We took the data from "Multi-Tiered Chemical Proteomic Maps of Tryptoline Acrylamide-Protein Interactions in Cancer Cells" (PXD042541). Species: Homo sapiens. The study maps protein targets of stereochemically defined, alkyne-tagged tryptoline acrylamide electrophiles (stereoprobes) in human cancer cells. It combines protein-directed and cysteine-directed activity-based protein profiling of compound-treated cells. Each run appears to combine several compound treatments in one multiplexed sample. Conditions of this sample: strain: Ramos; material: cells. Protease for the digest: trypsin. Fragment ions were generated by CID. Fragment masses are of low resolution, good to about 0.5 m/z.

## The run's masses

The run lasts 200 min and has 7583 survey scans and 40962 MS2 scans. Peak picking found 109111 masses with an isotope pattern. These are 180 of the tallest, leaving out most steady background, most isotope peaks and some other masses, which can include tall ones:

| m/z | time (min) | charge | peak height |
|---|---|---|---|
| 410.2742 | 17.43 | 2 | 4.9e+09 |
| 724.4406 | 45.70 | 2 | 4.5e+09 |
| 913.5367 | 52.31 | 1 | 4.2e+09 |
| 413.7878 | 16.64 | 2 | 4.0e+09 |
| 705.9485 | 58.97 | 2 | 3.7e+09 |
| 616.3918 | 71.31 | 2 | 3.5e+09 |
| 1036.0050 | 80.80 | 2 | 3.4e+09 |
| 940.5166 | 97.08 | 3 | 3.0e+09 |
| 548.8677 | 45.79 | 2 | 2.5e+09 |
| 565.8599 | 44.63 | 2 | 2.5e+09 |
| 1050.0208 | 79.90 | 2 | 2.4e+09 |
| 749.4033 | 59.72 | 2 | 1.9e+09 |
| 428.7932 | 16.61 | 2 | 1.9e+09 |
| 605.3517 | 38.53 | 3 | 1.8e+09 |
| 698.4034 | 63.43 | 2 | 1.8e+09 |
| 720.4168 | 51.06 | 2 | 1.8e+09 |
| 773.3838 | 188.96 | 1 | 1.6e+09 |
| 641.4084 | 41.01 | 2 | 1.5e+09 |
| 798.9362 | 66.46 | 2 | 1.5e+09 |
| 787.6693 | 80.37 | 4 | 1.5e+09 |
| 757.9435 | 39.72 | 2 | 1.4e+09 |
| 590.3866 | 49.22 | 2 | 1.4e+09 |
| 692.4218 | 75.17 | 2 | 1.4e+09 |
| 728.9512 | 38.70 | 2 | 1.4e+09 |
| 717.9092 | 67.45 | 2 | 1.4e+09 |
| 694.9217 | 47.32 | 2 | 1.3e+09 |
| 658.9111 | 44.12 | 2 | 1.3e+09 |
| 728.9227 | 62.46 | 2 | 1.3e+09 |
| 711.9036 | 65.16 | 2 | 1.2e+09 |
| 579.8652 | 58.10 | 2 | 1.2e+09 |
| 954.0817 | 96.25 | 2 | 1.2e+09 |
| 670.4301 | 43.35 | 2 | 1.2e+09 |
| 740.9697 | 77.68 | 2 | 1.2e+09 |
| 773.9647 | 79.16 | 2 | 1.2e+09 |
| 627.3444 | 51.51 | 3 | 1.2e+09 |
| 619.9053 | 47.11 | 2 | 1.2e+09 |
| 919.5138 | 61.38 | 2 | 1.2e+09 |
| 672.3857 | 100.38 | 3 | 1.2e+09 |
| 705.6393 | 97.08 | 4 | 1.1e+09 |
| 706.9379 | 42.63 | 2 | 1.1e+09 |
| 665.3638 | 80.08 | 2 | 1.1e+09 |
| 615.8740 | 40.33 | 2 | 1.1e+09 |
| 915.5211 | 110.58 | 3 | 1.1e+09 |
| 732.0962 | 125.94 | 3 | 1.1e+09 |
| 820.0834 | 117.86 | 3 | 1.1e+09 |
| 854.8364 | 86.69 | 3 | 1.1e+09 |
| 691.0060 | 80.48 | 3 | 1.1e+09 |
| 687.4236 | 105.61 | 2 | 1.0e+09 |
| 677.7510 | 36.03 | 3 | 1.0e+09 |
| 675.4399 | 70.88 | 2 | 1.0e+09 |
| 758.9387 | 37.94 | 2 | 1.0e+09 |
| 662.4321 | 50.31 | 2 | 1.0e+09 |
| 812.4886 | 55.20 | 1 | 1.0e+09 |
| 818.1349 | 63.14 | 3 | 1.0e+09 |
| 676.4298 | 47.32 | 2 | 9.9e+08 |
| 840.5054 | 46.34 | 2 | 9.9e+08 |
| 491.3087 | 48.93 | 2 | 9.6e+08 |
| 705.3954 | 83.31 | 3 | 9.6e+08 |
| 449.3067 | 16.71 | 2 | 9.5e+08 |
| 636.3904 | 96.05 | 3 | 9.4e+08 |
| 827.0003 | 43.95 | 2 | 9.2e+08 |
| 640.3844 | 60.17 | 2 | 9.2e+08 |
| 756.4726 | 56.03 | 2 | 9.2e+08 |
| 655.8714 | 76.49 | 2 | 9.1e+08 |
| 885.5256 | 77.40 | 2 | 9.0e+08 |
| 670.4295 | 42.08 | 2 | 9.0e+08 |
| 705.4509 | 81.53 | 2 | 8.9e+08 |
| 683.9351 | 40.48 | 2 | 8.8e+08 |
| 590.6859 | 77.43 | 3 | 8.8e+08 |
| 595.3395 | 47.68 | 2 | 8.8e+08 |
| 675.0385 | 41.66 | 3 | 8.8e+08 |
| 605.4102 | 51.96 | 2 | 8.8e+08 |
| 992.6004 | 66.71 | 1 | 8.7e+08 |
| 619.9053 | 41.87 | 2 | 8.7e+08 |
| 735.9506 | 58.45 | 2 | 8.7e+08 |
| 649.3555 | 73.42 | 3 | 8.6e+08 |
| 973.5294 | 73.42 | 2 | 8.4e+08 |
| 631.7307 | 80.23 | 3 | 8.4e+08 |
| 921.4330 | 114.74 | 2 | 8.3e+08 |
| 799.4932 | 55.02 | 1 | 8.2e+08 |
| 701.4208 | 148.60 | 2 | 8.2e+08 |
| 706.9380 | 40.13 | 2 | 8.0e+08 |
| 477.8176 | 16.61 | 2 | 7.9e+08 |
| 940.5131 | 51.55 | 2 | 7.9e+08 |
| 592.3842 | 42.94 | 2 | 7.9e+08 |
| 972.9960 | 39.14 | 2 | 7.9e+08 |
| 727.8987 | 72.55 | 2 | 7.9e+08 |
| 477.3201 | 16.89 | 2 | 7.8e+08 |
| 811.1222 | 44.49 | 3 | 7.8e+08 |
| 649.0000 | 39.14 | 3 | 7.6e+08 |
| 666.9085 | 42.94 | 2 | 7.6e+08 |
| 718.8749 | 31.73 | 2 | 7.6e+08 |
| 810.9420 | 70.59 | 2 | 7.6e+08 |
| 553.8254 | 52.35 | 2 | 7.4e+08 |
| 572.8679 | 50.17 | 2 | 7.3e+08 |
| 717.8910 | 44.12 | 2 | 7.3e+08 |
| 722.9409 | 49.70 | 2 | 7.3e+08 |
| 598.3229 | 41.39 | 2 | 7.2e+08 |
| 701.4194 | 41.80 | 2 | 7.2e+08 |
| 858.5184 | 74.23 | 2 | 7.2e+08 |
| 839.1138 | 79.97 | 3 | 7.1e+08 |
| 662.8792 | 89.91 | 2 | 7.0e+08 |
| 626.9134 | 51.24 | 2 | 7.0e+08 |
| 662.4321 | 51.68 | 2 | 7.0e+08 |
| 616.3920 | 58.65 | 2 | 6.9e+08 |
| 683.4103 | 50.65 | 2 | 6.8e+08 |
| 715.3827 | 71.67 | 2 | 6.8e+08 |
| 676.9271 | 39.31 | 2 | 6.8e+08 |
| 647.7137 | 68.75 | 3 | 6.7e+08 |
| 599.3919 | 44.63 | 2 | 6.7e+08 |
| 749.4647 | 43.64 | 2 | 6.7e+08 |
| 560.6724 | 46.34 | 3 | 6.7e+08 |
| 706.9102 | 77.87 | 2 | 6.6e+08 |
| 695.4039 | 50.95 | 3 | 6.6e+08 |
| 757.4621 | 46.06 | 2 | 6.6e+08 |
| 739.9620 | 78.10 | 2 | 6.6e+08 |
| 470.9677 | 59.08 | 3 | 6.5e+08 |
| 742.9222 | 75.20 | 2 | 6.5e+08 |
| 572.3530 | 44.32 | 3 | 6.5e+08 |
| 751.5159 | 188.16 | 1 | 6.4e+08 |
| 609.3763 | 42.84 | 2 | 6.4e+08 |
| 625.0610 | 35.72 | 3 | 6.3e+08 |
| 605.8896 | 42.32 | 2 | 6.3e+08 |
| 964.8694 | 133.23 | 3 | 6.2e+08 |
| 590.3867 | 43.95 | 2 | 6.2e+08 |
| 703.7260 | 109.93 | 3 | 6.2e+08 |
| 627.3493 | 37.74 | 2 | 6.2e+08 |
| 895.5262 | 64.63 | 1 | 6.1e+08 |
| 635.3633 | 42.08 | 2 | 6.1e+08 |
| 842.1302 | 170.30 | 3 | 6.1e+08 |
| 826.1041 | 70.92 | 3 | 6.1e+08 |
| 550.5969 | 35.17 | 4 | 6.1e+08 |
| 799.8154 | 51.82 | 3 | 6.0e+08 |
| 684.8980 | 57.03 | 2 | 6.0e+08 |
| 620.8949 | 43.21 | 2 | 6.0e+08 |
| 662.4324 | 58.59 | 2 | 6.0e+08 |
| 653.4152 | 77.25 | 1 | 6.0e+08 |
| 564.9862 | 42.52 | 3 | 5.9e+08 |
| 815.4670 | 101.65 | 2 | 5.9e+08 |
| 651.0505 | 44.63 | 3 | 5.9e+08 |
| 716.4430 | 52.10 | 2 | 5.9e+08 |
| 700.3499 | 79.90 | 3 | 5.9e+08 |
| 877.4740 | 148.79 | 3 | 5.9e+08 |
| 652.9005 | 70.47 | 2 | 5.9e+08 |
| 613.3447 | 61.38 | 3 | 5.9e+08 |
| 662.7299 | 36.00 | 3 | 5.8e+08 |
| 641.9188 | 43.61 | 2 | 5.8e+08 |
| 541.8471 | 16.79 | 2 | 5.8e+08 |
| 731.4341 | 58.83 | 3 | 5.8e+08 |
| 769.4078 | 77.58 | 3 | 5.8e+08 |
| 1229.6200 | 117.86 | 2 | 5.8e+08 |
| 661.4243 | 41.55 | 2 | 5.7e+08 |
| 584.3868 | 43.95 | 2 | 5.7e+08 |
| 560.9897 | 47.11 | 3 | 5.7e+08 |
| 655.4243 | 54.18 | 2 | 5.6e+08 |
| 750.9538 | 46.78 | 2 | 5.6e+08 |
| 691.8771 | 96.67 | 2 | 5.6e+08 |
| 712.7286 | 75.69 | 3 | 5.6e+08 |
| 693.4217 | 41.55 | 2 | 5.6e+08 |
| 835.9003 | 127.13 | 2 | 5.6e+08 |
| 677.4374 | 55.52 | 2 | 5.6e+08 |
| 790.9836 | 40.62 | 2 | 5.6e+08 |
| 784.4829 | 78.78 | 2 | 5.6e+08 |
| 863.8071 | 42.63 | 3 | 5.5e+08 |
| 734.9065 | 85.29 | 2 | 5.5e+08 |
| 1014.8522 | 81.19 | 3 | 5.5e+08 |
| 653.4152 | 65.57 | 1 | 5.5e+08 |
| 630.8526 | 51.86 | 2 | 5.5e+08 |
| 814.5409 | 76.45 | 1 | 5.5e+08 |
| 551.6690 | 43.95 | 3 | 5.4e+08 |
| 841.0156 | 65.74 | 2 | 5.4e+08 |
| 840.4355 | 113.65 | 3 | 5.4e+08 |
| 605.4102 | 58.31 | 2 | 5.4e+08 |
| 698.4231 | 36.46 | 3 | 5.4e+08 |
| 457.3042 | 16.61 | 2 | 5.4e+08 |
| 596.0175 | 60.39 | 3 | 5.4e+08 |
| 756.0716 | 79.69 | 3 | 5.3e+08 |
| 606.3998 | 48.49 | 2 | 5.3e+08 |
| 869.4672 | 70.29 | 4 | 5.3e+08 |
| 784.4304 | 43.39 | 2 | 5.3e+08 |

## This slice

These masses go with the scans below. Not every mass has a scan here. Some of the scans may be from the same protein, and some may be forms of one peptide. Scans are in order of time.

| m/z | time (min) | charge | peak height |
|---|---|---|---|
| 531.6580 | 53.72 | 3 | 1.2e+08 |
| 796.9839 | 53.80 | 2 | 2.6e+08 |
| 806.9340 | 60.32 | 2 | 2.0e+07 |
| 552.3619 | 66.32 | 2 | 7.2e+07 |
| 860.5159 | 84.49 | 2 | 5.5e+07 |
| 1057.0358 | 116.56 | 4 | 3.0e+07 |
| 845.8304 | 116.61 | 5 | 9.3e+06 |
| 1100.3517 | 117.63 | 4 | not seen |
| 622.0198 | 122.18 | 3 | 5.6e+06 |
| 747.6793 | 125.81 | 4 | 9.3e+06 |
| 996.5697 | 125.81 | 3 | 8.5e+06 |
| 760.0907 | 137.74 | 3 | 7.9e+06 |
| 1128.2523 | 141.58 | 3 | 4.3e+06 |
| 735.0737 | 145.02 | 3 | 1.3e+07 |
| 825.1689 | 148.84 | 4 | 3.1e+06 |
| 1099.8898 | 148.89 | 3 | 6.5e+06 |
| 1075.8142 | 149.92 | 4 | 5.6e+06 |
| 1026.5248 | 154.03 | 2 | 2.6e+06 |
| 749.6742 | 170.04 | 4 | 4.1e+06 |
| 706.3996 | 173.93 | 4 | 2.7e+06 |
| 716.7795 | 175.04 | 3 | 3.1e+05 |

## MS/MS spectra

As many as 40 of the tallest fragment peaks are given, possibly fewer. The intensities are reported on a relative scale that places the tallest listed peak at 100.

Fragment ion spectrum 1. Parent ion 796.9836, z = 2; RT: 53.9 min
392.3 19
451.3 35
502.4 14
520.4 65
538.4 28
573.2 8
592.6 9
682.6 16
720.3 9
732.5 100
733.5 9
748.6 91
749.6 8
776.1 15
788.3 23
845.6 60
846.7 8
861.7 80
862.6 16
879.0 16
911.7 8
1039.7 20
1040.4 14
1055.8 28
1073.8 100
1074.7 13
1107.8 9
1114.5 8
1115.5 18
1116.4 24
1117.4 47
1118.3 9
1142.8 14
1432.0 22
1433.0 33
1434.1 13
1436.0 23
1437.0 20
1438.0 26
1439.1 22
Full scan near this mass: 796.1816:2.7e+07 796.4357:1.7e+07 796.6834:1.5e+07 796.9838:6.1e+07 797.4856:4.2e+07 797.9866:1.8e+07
Peak annotations:
392.3 → b1
451.3 → y1
502.4 → b2-H2O
520.4 → b2
538.4 → y2
592.6 → y8-H2O 2+
732.5 → b4
733.5 → b4 13C
748.6 → y4
749.6 → y4 13C
788.3 → precursor-H2O 2+
845.6 → b5
846.7 → b5 13C
861.7 → y5
862.6 → y5 13C
1055.8 → b7 or y7-H2O
1073.8 → y7
1074.7 → y7 13C
1142.8 → b8
Sequences that fit:
#1 (tmtpro)-SQPDLPISK(tmtpro) (0.99)

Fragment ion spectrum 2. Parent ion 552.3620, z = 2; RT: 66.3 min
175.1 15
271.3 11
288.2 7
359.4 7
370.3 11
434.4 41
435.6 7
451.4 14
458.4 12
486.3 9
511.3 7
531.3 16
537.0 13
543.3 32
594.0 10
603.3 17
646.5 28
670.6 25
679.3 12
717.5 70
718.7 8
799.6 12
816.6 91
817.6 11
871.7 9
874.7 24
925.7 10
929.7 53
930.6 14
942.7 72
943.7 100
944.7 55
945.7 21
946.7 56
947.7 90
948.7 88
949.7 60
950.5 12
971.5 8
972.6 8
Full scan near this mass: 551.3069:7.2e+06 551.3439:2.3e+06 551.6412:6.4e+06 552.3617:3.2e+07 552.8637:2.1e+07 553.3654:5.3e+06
Peak annotations:
175.1 → y1
271.3 → y2-NH3
288.2 → y2
370.3 → y3-NH3
434.4 → b1
458.4 → y4
543.3 → precursor-H2O 2+
646.5 → b3
670.6 → y6
717.5 → b4
718.7 → b4 13C
816.6 → b5
817.6 → b5 13C
929.7 → b6
930.6 → b6 13C
Sequences that fit:
#1 (tmtpro)-ELVAVLR (0.90)

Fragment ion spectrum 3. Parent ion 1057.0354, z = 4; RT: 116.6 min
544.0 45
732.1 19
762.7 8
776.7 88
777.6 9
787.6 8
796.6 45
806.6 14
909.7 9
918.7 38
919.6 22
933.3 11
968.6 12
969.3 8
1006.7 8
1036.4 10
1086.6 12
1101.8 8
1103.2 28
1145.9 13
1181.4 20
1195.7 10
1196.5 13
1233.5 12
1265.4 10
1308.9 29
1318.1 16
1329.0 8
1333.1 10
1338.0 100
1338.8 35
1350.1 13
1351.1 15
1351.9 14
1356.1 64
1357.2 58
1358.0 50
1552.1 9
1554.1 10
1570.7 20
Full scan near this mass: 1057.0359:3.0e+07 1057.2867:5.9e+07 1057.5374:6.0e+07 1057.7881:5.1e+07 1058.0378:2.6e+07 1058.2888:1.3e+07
Peak annotations:
544.0 → y8 2+
732.1 → y12 2+ or y18 3+
776.7 → b8 2+
796.6 → y13 2+
806.6 → b4
918.7 → y15 2+
933.3 → b11 2+
968.6 → b12 2+
1006.7 → b6
1036.4 → y24 3+
1086.6 → y8
1101.8 → b7-H2O
1103.2 → y26 3+
1145.9 → y19 2+
1181.4 → y20 2+
1195.7 → b16 2+
1265.4 → y30 3+ or b28 3+
1318.1 → b18 2+
1338.0 → y23 2+
1351.1 → b30 3+
1552.1 → b8
1554.1 → y24 2+
1570.7 → b23 2+
Sequences that fit:
#1 (tmtpro)-QEMLLSLK(tmtpro)PSEAPELDEDEGFGDWSQRPEQR (0.90)

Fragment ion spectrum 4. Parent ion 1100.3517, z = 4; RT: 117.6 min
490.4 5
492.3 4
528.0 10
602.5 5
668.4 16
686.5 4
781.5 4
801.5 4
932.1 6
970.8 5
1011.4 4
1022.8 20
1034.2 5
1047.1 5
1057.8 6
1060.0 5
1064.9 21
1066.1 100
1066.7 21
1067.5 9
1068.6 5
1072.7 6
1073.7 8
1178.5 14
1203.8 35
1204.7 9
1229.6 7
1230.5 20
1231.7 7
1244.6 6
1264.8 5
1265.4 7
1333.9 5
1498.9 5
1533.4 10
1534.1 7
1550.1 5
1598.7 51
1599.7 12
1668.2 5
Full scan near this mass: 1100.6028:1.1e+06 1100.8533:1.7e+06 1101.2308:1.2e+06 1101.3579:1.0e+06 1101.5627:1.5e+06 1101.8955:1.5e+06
Peak annotations:
490.4 → b2
528.0 → b8-H2O 2+
668.4 → y6
686.5 → b4
781.5 → y7
801.5 → b5
1022.8 → y20 2+
1066.1 → y28 3+
1072.7 → b8
1178.5 → b17 2+
1203.8 → b9
1204.7 → b9 13C
1230.5 → y21-NH3 2+
1333.9 → y13
1533.4 → b24 2+
1550.1 → y27 2+
1598.7 → y28 2+
1668.2 → b27 2+
Sequences that fit:
#1 (tmtpro)-GQPVDLSAMPPAPEDLK(tmtpro)PQQASQAPTAPSVIPPAVER (0.90)

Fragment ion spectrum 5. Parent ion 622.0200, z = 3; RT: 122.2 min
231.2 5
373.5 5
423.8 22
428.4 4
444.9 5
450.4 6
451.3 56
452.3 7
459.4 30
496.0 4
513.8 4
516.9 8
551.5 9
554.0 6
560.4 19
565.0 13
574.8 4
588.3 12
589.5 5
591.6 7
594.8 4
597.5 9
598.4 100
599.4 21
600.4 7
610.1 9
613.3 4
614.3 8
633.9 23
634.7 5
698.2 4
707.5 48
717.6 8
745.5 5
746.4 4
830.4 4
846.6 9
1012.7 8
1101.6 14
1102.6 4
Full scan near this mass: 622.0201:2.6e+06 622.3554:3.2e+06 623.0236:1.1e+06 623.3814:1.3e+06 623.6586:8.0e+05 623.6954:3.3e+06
Peak annotations:
373.5 → y3 2+
423.8 → b5 2+
450.4 → b6-H2O 2+
451.3 → y1
452.3 → y1 13C
459.4 → b6 2+
516.9 → b7 2+
551.5 → b8-H2O 2+
560.4 → b8 2+ or a3
588.3 → b3
589.5 → b3 13C
598.4 → y2
599.4 → y2 13C
633.9 → b9 2+
707.5 → b10 2+
717.6 → b4
745.5 → y3
846.6 → b5
1101.6 → b8-H2O
1102.6 → b8-H2O 13C
Sequences that fit:
#1 (tmtpro)-IGIEEADSFFK(tmtpro) (0.99)

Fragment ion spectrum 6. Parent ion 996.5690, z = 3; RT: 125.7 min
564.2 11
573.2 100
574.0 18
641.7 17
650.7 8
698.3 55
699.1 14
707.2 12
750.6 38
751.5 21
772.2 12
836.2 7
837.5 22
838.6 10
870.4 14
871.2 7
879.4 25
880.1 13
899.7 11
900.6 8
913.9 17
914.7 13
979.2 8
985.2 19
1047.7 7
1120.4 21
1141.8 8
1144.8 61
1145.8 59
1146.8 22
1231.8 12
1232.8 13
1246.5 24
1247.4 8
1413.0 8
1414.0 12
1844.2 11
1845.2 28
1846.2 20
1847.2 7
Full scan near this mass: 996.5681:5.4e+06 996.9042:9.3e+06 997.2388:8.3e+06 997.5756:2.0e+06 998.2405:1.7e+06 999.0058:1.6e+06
Peak annotations:
573.2 → y8 2+
650.7 → b10 2+
698.3 → b11-H2O 2+
707.2 → b11 2+
750.6 → y4
751.5 → y4 13C
837.5 → y5
838.6 → y5 13C
870.4 → b14-H2O 2+
879.4 → b14 2+
899.7 → b6
900.6 → b6 13C
1047.7 → y7
1141.8 → b8
1144.8 → y8
1231.8 → y9
1413.0 → b11
1844.2 → b15
Sequences that fit:
#1 (tmtpro)-TPSPLVLEGTIEQSSPPLSPTTK(tmtpro) (0.90)

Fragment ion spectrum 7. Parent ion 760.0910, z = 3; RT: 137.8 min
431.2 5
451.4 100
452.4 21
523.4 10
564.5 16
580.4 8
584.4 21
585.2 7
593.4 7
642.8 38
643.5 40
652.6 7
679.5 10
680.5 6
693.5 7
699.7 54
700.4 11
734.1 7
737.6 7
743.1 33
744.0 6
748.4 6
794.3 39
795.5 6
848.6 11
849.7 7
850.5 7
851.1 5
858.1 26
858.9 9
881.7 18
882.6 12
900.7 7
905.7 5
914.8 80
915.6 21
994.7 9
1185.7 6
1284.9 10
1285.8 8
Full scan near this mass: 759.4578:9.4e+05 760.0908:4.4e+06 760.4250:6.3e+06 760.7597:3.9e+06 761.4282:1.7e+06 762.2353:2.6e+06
Peak annotations:
451.4 → y1
523.4 → b2
564.5 → y2
584.4 → b8-H2O 2+
593.4 → b8 2+
642.8 → b9 2+
679.5 → y3
680.5 → y3 13C
699.7 → b10 2+
734.1 → b11-H2O 2+
743.1 → b11 2+
848.6 → b5
849.7 → b5 13C
858.1 → b13 2+
881.7 → y5
882.6 → y5 13C
914.8 → b14 2+
994.7 → y6
1185.7 → b8
1284.9 → b9
1285.8 → b9 13C
Sequences that fit:
#1 (tmtpro)-FAPDISSYVLSDDIK(tmtpro) (0.99)

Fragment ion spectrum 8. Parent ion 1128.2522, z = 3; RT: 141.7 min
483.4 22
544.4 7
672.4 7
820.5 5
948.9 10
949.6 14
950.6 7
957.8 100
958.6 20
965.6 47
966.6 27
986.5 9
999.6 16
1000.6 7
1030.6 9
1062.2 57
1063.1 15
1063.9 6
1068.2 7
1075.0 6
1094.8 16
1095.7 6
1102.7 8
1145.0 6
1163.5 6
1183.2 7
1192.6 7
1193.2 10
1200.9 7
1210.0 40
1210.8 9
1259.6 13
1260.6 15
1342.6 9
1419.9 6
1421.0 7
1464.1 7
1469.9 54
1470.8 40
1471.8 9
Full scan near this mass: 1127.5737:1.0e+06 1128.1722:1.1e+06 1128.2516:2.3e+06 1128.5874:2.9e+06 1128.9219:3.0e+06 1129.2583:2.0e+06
Peak annotations:
483.4 → y10 2+
544.4 → y6
672.4 → y7
957.8 → y19 2+
965.6 → y10
966.6 → y10 13C
999.6 → b5
1000.6 → b5 13C
1062.2 → y21 2+
1094.8 → y11
1095.7 → y11 13C
1192.6 → y23 2+
1200.9 → b18-H2O 2+
1210.0 → b18 2+
1259.6 → b7
1464.1 → b23 2+
1469.9 → b9
1470.8 → b9 13C
Sequences that fit:
#1 (tmtpro)-EYWSEPYPLPPPTSVLQEPPVQSPGAGR (0.90)

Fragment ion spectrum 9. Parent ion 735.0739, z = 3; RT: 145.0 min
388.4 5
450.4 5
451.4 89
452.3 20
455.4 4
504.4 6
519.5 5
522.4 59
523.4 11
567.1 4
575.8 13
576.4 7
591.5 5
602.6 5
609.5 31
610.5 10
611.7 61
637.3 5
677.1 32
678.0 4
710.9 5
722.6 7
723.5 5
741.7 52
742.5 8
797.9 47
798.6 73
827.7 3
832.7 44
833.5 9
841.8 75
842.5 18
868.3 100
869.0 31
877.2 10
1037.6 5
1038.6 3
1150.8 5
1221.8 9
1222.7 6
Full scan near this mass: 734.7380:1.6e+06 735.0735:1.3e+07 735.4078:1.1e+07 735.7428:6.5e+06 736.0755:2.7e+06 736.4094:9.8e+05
Peak annotations:
451.4 → y1
504.4 → y2-H2O
522.4 → y2
523.4 → y2 13C
567.1 → b7-H2O 2+
575.8 → b7 2+
591.5 → y3-H2O
609.5 → y3
610.5 → y3 13C
611.7 → b8 2+
677.1 → b9 2+
722.6 → y4
741.7 → b10 2+
797.9 → b11 2+
832.7 → b12-H2O 2+
841.8 → b12 2+
877.2 → b13 2+
1037.6 → b6
1038.6 → b6 13C
1150.8 → b7
1221.8 → b8
1222.7 → b8 13C
Sequences that fit:
#1 (tmtpro)-FDNDLQLAMELSAK(tmtpro) (0.99)

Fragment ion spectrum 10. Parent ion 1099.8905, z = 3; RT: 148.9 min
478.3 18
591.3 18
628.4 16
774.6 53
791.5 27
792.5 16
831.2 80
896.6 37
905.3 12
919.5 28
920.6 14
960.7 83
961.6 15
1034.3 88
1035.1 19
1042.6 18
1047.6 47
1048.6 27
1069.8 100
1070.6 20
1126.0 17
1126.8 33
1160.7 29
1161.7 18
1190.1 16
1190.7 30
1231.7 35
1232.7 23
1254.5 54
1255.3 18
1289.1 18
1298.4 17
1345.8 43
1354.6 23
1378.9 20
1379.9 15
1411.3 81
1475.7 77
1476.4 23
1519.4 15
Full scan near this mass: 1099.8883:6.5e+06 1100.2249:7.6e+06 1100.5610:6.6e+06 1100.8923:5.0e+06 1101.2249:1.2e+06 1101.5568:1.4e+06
Peak annotations:
478.3 → y4
591.3 → y5
628.4 → b8 2+
774.6 → b10 2+
791.5 → y7
792.5 → y7 13C
831.2 → b11 2+
896.6 → b5 or b12 2+
919.5 → y8
920.6 → y8 13C
960.7 → b13 2+
1034.3 → b14 2+
1047.6 → y9
1048.6 → y9 13C
1069.8 → b15 2+
1126.0 → b16 2+
1160.7 → y10
1161.7 → y10 13C
1190.1 → b17 2+
1231.7 → y11
1232.7 → y11 13C
1254.5 → b18 2+
1354.6 → b20 2+
1378.9 → y12
1379.9 → y12 13C
1475.7 → b22 2+
Sequences that fit:
#1 (tmtpro)-NVHLQDEDYEIMQFAIQQSLLESSR (0.99)

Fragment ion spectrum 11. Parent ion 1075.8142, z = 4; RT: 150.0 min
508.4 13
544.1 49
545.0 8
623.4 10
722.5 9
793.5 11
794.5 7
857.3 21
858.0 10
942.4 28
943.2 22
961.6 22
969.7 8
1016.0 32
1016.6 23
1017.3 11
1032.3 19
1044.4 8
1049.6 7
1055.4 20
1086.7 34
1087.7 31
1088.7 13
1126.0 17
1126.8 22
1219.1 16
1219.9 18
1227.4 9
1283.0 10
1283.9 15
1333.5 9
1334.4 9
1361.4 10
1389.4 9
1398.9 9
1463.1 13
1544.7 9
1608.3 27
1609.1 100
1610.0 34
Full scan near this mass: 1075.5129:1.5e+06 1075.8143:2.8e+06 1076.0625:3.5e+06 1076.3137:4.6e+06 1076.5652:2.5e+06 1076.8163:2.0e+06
Peak annotations:
508.4 → y2
544.1 → y8 2+
623.4 → y3
722.5 → y4
793.5 → y5
857.3 → b12 2+
942.4 → b14 2+
1016.0 → b15 2+
1044.4 → b16 2+
1086.7 → y8
1126.0 → b17 2+
1219.1 → b18 2+
1283.0 → b19 2+
1333.5 → b20 2+
1608.3 → b24 2+
Sequences that fit:
#1 (tmtpro)-LAEPQLREENDLGLFGYWQTEEYQPPVAVDGK(tmtpro) (0.90)

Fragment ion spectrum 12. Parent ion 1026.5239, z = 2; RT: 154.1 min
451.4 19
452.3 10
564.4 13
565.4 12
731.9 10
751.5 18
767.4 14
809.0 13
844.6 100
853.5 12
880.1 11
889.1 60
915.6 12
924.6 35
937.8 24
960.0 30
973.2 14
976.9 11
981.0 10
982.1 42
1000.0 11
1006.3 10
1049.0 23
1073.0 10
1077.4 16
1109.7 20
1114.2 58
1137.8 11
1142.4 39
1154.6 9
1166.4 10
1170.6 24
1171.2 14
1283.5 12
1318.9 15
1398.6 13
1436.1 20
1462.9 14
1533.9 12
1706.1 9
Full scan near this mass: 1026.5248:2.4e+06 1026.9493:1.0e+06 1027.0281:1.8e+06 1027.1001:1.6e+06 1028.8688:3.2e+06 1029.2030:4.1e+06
Peak annotations:
751.5 → b3
1462.9 → b11
1533.9 → b12
1706.1 → b14
Sequences that fit:
#1 (tmtpro)-FLWN(deam)GSGPQGLATAAADA (0.80)
#2 something unlisted (0.20)

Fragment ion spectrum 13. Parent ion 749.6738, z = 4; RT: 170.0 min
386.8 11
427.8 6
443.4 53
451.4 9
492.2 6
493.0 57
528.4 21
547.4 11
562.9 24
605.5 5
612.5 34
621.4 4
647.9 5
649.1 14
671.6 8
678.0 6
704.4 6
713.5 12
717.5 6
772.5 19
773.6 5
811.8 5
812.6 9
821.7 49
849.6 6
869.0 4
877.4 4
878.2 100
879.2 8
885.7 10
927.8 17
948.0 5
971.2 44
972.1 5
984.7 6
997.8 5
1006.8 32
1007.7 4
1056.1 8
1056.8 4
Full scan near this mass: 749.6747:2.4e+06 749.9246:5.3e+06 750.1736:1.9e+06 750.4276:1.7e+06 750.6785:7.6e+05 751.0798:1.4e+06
Peak annotations:
386.8 → b4 2+
427.8 → y4 2+
443.4 → b5 2+
451.4 → y1
493.0 → b6 2+
547.4 → b2
605.5 → y7 2+
649.1 → y8 2+
671.6 → y15 3+
678.0 → b10 2+
713.5 → y9 2+
717.5 → y3
772.5 → b4
773.6 → b4 13C
812.6 → y11-H2O 2+
821.7 → y11 2+
878.2 → y12 2+
885.7 → b5
927.8 → y13 2+
971.2 → y14 2+
984.7 → b6
1006.8 → y15 2+
1056.1 → y16 2+
Sequences that fit:
#1 (tmtpro)-ELPQLVASVIESESEILHHEK(tmtpro) (0.99)

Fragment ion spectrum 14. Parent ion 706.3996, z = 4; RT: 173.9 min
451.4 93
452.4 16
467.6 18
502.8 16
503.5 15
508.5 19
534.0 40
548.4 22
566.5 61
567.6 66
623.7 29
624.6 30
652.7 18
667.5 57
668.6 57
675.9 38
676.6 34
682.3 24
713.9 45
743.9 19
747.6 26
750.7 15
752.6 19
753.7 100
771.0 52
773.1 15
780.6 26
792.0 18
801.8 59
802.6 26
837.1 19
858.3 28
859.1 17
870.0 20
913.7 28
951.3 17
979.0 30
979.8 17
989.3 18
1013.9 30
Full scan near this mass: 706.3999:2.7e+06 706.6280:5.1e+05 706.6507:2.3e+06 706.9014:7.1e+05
Peak annotations:
451.4 → y1
452.4 → y1 13C
548.4 → y2-H2O
566.5 → y2
667.5 → y3
780.6 → y4
801.8 → b11 2+
858.3 → b12 2+
979.0 → b14 2+
Sequences that fit:
#1 (tmtpro)-LQEEEAELQQVLQLSLTDK(tmtpro) (0.60)
#2 something unlisted (0.40)

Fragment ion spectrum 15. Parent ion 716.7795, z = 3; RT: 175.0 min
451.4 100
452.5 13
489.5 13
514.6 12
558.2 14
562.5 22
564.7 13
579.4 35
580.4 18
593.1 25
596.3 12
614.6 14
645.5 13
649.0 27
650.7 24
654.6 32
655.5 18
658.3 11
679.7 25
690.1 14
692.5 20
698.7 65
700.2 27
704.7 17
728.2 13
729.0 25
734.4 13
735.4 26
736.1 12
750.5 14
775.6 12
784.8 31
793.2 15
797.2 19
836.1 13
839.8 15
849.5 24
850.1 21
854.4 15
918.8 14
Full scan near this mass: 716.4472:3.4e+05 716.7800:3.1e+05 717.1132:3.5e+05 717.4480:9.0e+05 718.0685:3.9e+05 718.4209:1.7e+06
Peak annotations:
451.4 → y1
452.5 → y1 13C
489.5 → b2
593.1 → b8 2+
650.7 → b9 2+
679.7 → y3
700.2 → b10 2+
750.5 → y4
793.2 → b12 2+
849.5 → y5
Sequences that fit:
#1 (tmtpro)-ALIQVLELDVADIK(tmtpro) (0.90)

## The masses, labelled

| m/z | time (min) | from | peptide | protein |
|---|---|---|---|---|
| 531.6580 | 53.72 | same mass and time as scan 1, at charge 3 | (tmtpro)-SQPDLPISK(tmtpro) | LSP1 |
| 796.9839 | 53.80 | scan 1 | (tmtpro)-SQPDLPISK(tmtpro) | LSP1 |
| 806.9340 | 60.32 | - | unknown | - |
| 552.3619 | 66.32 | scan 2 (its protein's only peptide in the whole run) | (tmtpro)-ELVAVLR | PMF1 (rests on one peptide) |
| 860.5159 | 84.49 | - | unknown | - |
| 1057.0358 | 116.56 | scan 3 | (tmtpro)-QEMLLSLK(tmtpro)PSEAPELDEDEGFGDWSQRPEQR | LSP1 |
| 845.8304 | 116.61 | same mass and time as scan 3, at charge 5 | (tmtpro)-QEMLLSLK(tmtpro)PSEAPELDEDEGFGDWSQRPEQR | LSP1 |
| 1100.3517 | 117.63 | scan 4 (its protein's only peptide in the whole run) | (tmtpro)-GQPVDLSAMPPAPEDLK(tmtpro)PQQASQAPTAPSVIPPAVER | CC2D1B (rests on one peptide) |
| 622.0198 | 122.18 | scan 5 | (tmtpro)-IGIEEADSFFK(tmtpro) | HPS3 |
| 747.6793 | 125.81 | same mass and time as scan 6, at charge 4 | (tmtpro)-TPSPLVLEGTIEQSSPPLSPTTK(tmtpro) | LSP1 |
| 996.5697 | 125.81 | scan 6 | (tmtpro)-TPSPLVLEGTIEQSSPPLSPTTK(tmtpro) | LSP1 |
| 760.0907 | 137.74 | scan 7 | (tmtpro)-FAPDISSYVLSDDIK(tmtpro) | HPS3 |
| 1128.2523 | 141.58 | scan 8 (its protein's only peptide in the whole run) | (tmtpro)-EYWSEPYPLPPPTSVLQEPPVQSPGAGR | ZC3H12A (rests on one peptide) |
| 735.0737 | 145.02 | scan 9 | (tmtpro)-FDNDLQLAMELSAK(tmtpro) | ANKRD13A |
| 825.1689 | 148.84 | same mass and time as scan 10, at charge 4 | (tmtpro)-NVHLQDEDYEIMQFAIQQSLLESSR | ANKRD13A |
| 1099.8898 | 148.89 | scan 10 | (tmtpro)-NVHLQDEDYEIMQFAIQQSLLESSR | ANKRD13A |
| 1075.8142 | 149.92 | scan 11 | (tmtpro)-LAEPQLREENDLGLFGYWQTEEYQPPVAVDGK(tmtpro) | XPC |
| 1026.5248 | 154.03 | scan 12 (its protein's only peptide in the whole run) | (tmtpro)-FLWN(deam)GSGPQGLATAAADA (uncertain) | ETV3, if the peptide is right (rests on one peptide) |
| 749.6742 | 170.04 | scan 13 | (tmtpro)-ELPQLVASVIESESEILHHEK(tmtpro) | UBR4 |
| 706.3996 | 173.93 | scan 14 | (tmtpro)-LQEEEAELQQVLQLSLTDK(tmtpro) (uncertain) | ANKRD13A, if the peptide is right |
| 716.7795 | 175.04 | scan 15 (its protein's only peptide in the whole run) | (tmtpro)-ALIQVLELDVADIK(tmtpro) | TTI1 (rests on one peptide) |

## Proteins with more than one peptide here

- Scans 1, 3 and 6: 3 peptides of Lymphocyte-specific protein 1 (LSP1, P33241). These scans cover residues 61-91, 175-197 and 218-226 of its 339 residues.
- Scans 5 and 7: 2 peptides of BLOC-2 complex member HPS3 (HPS3, Q969F9). These scans cover residues 297-311 and 754-764 of its 1004 residues.
- Scans 9 and 10: 2 peptides of Ankyrin repeat domain-containing protein 13A (ANKRD13A, Q8IZ07). These scans cover residues 477-501 and 550-563 of its 590 residues. Scan 14 may belong here too.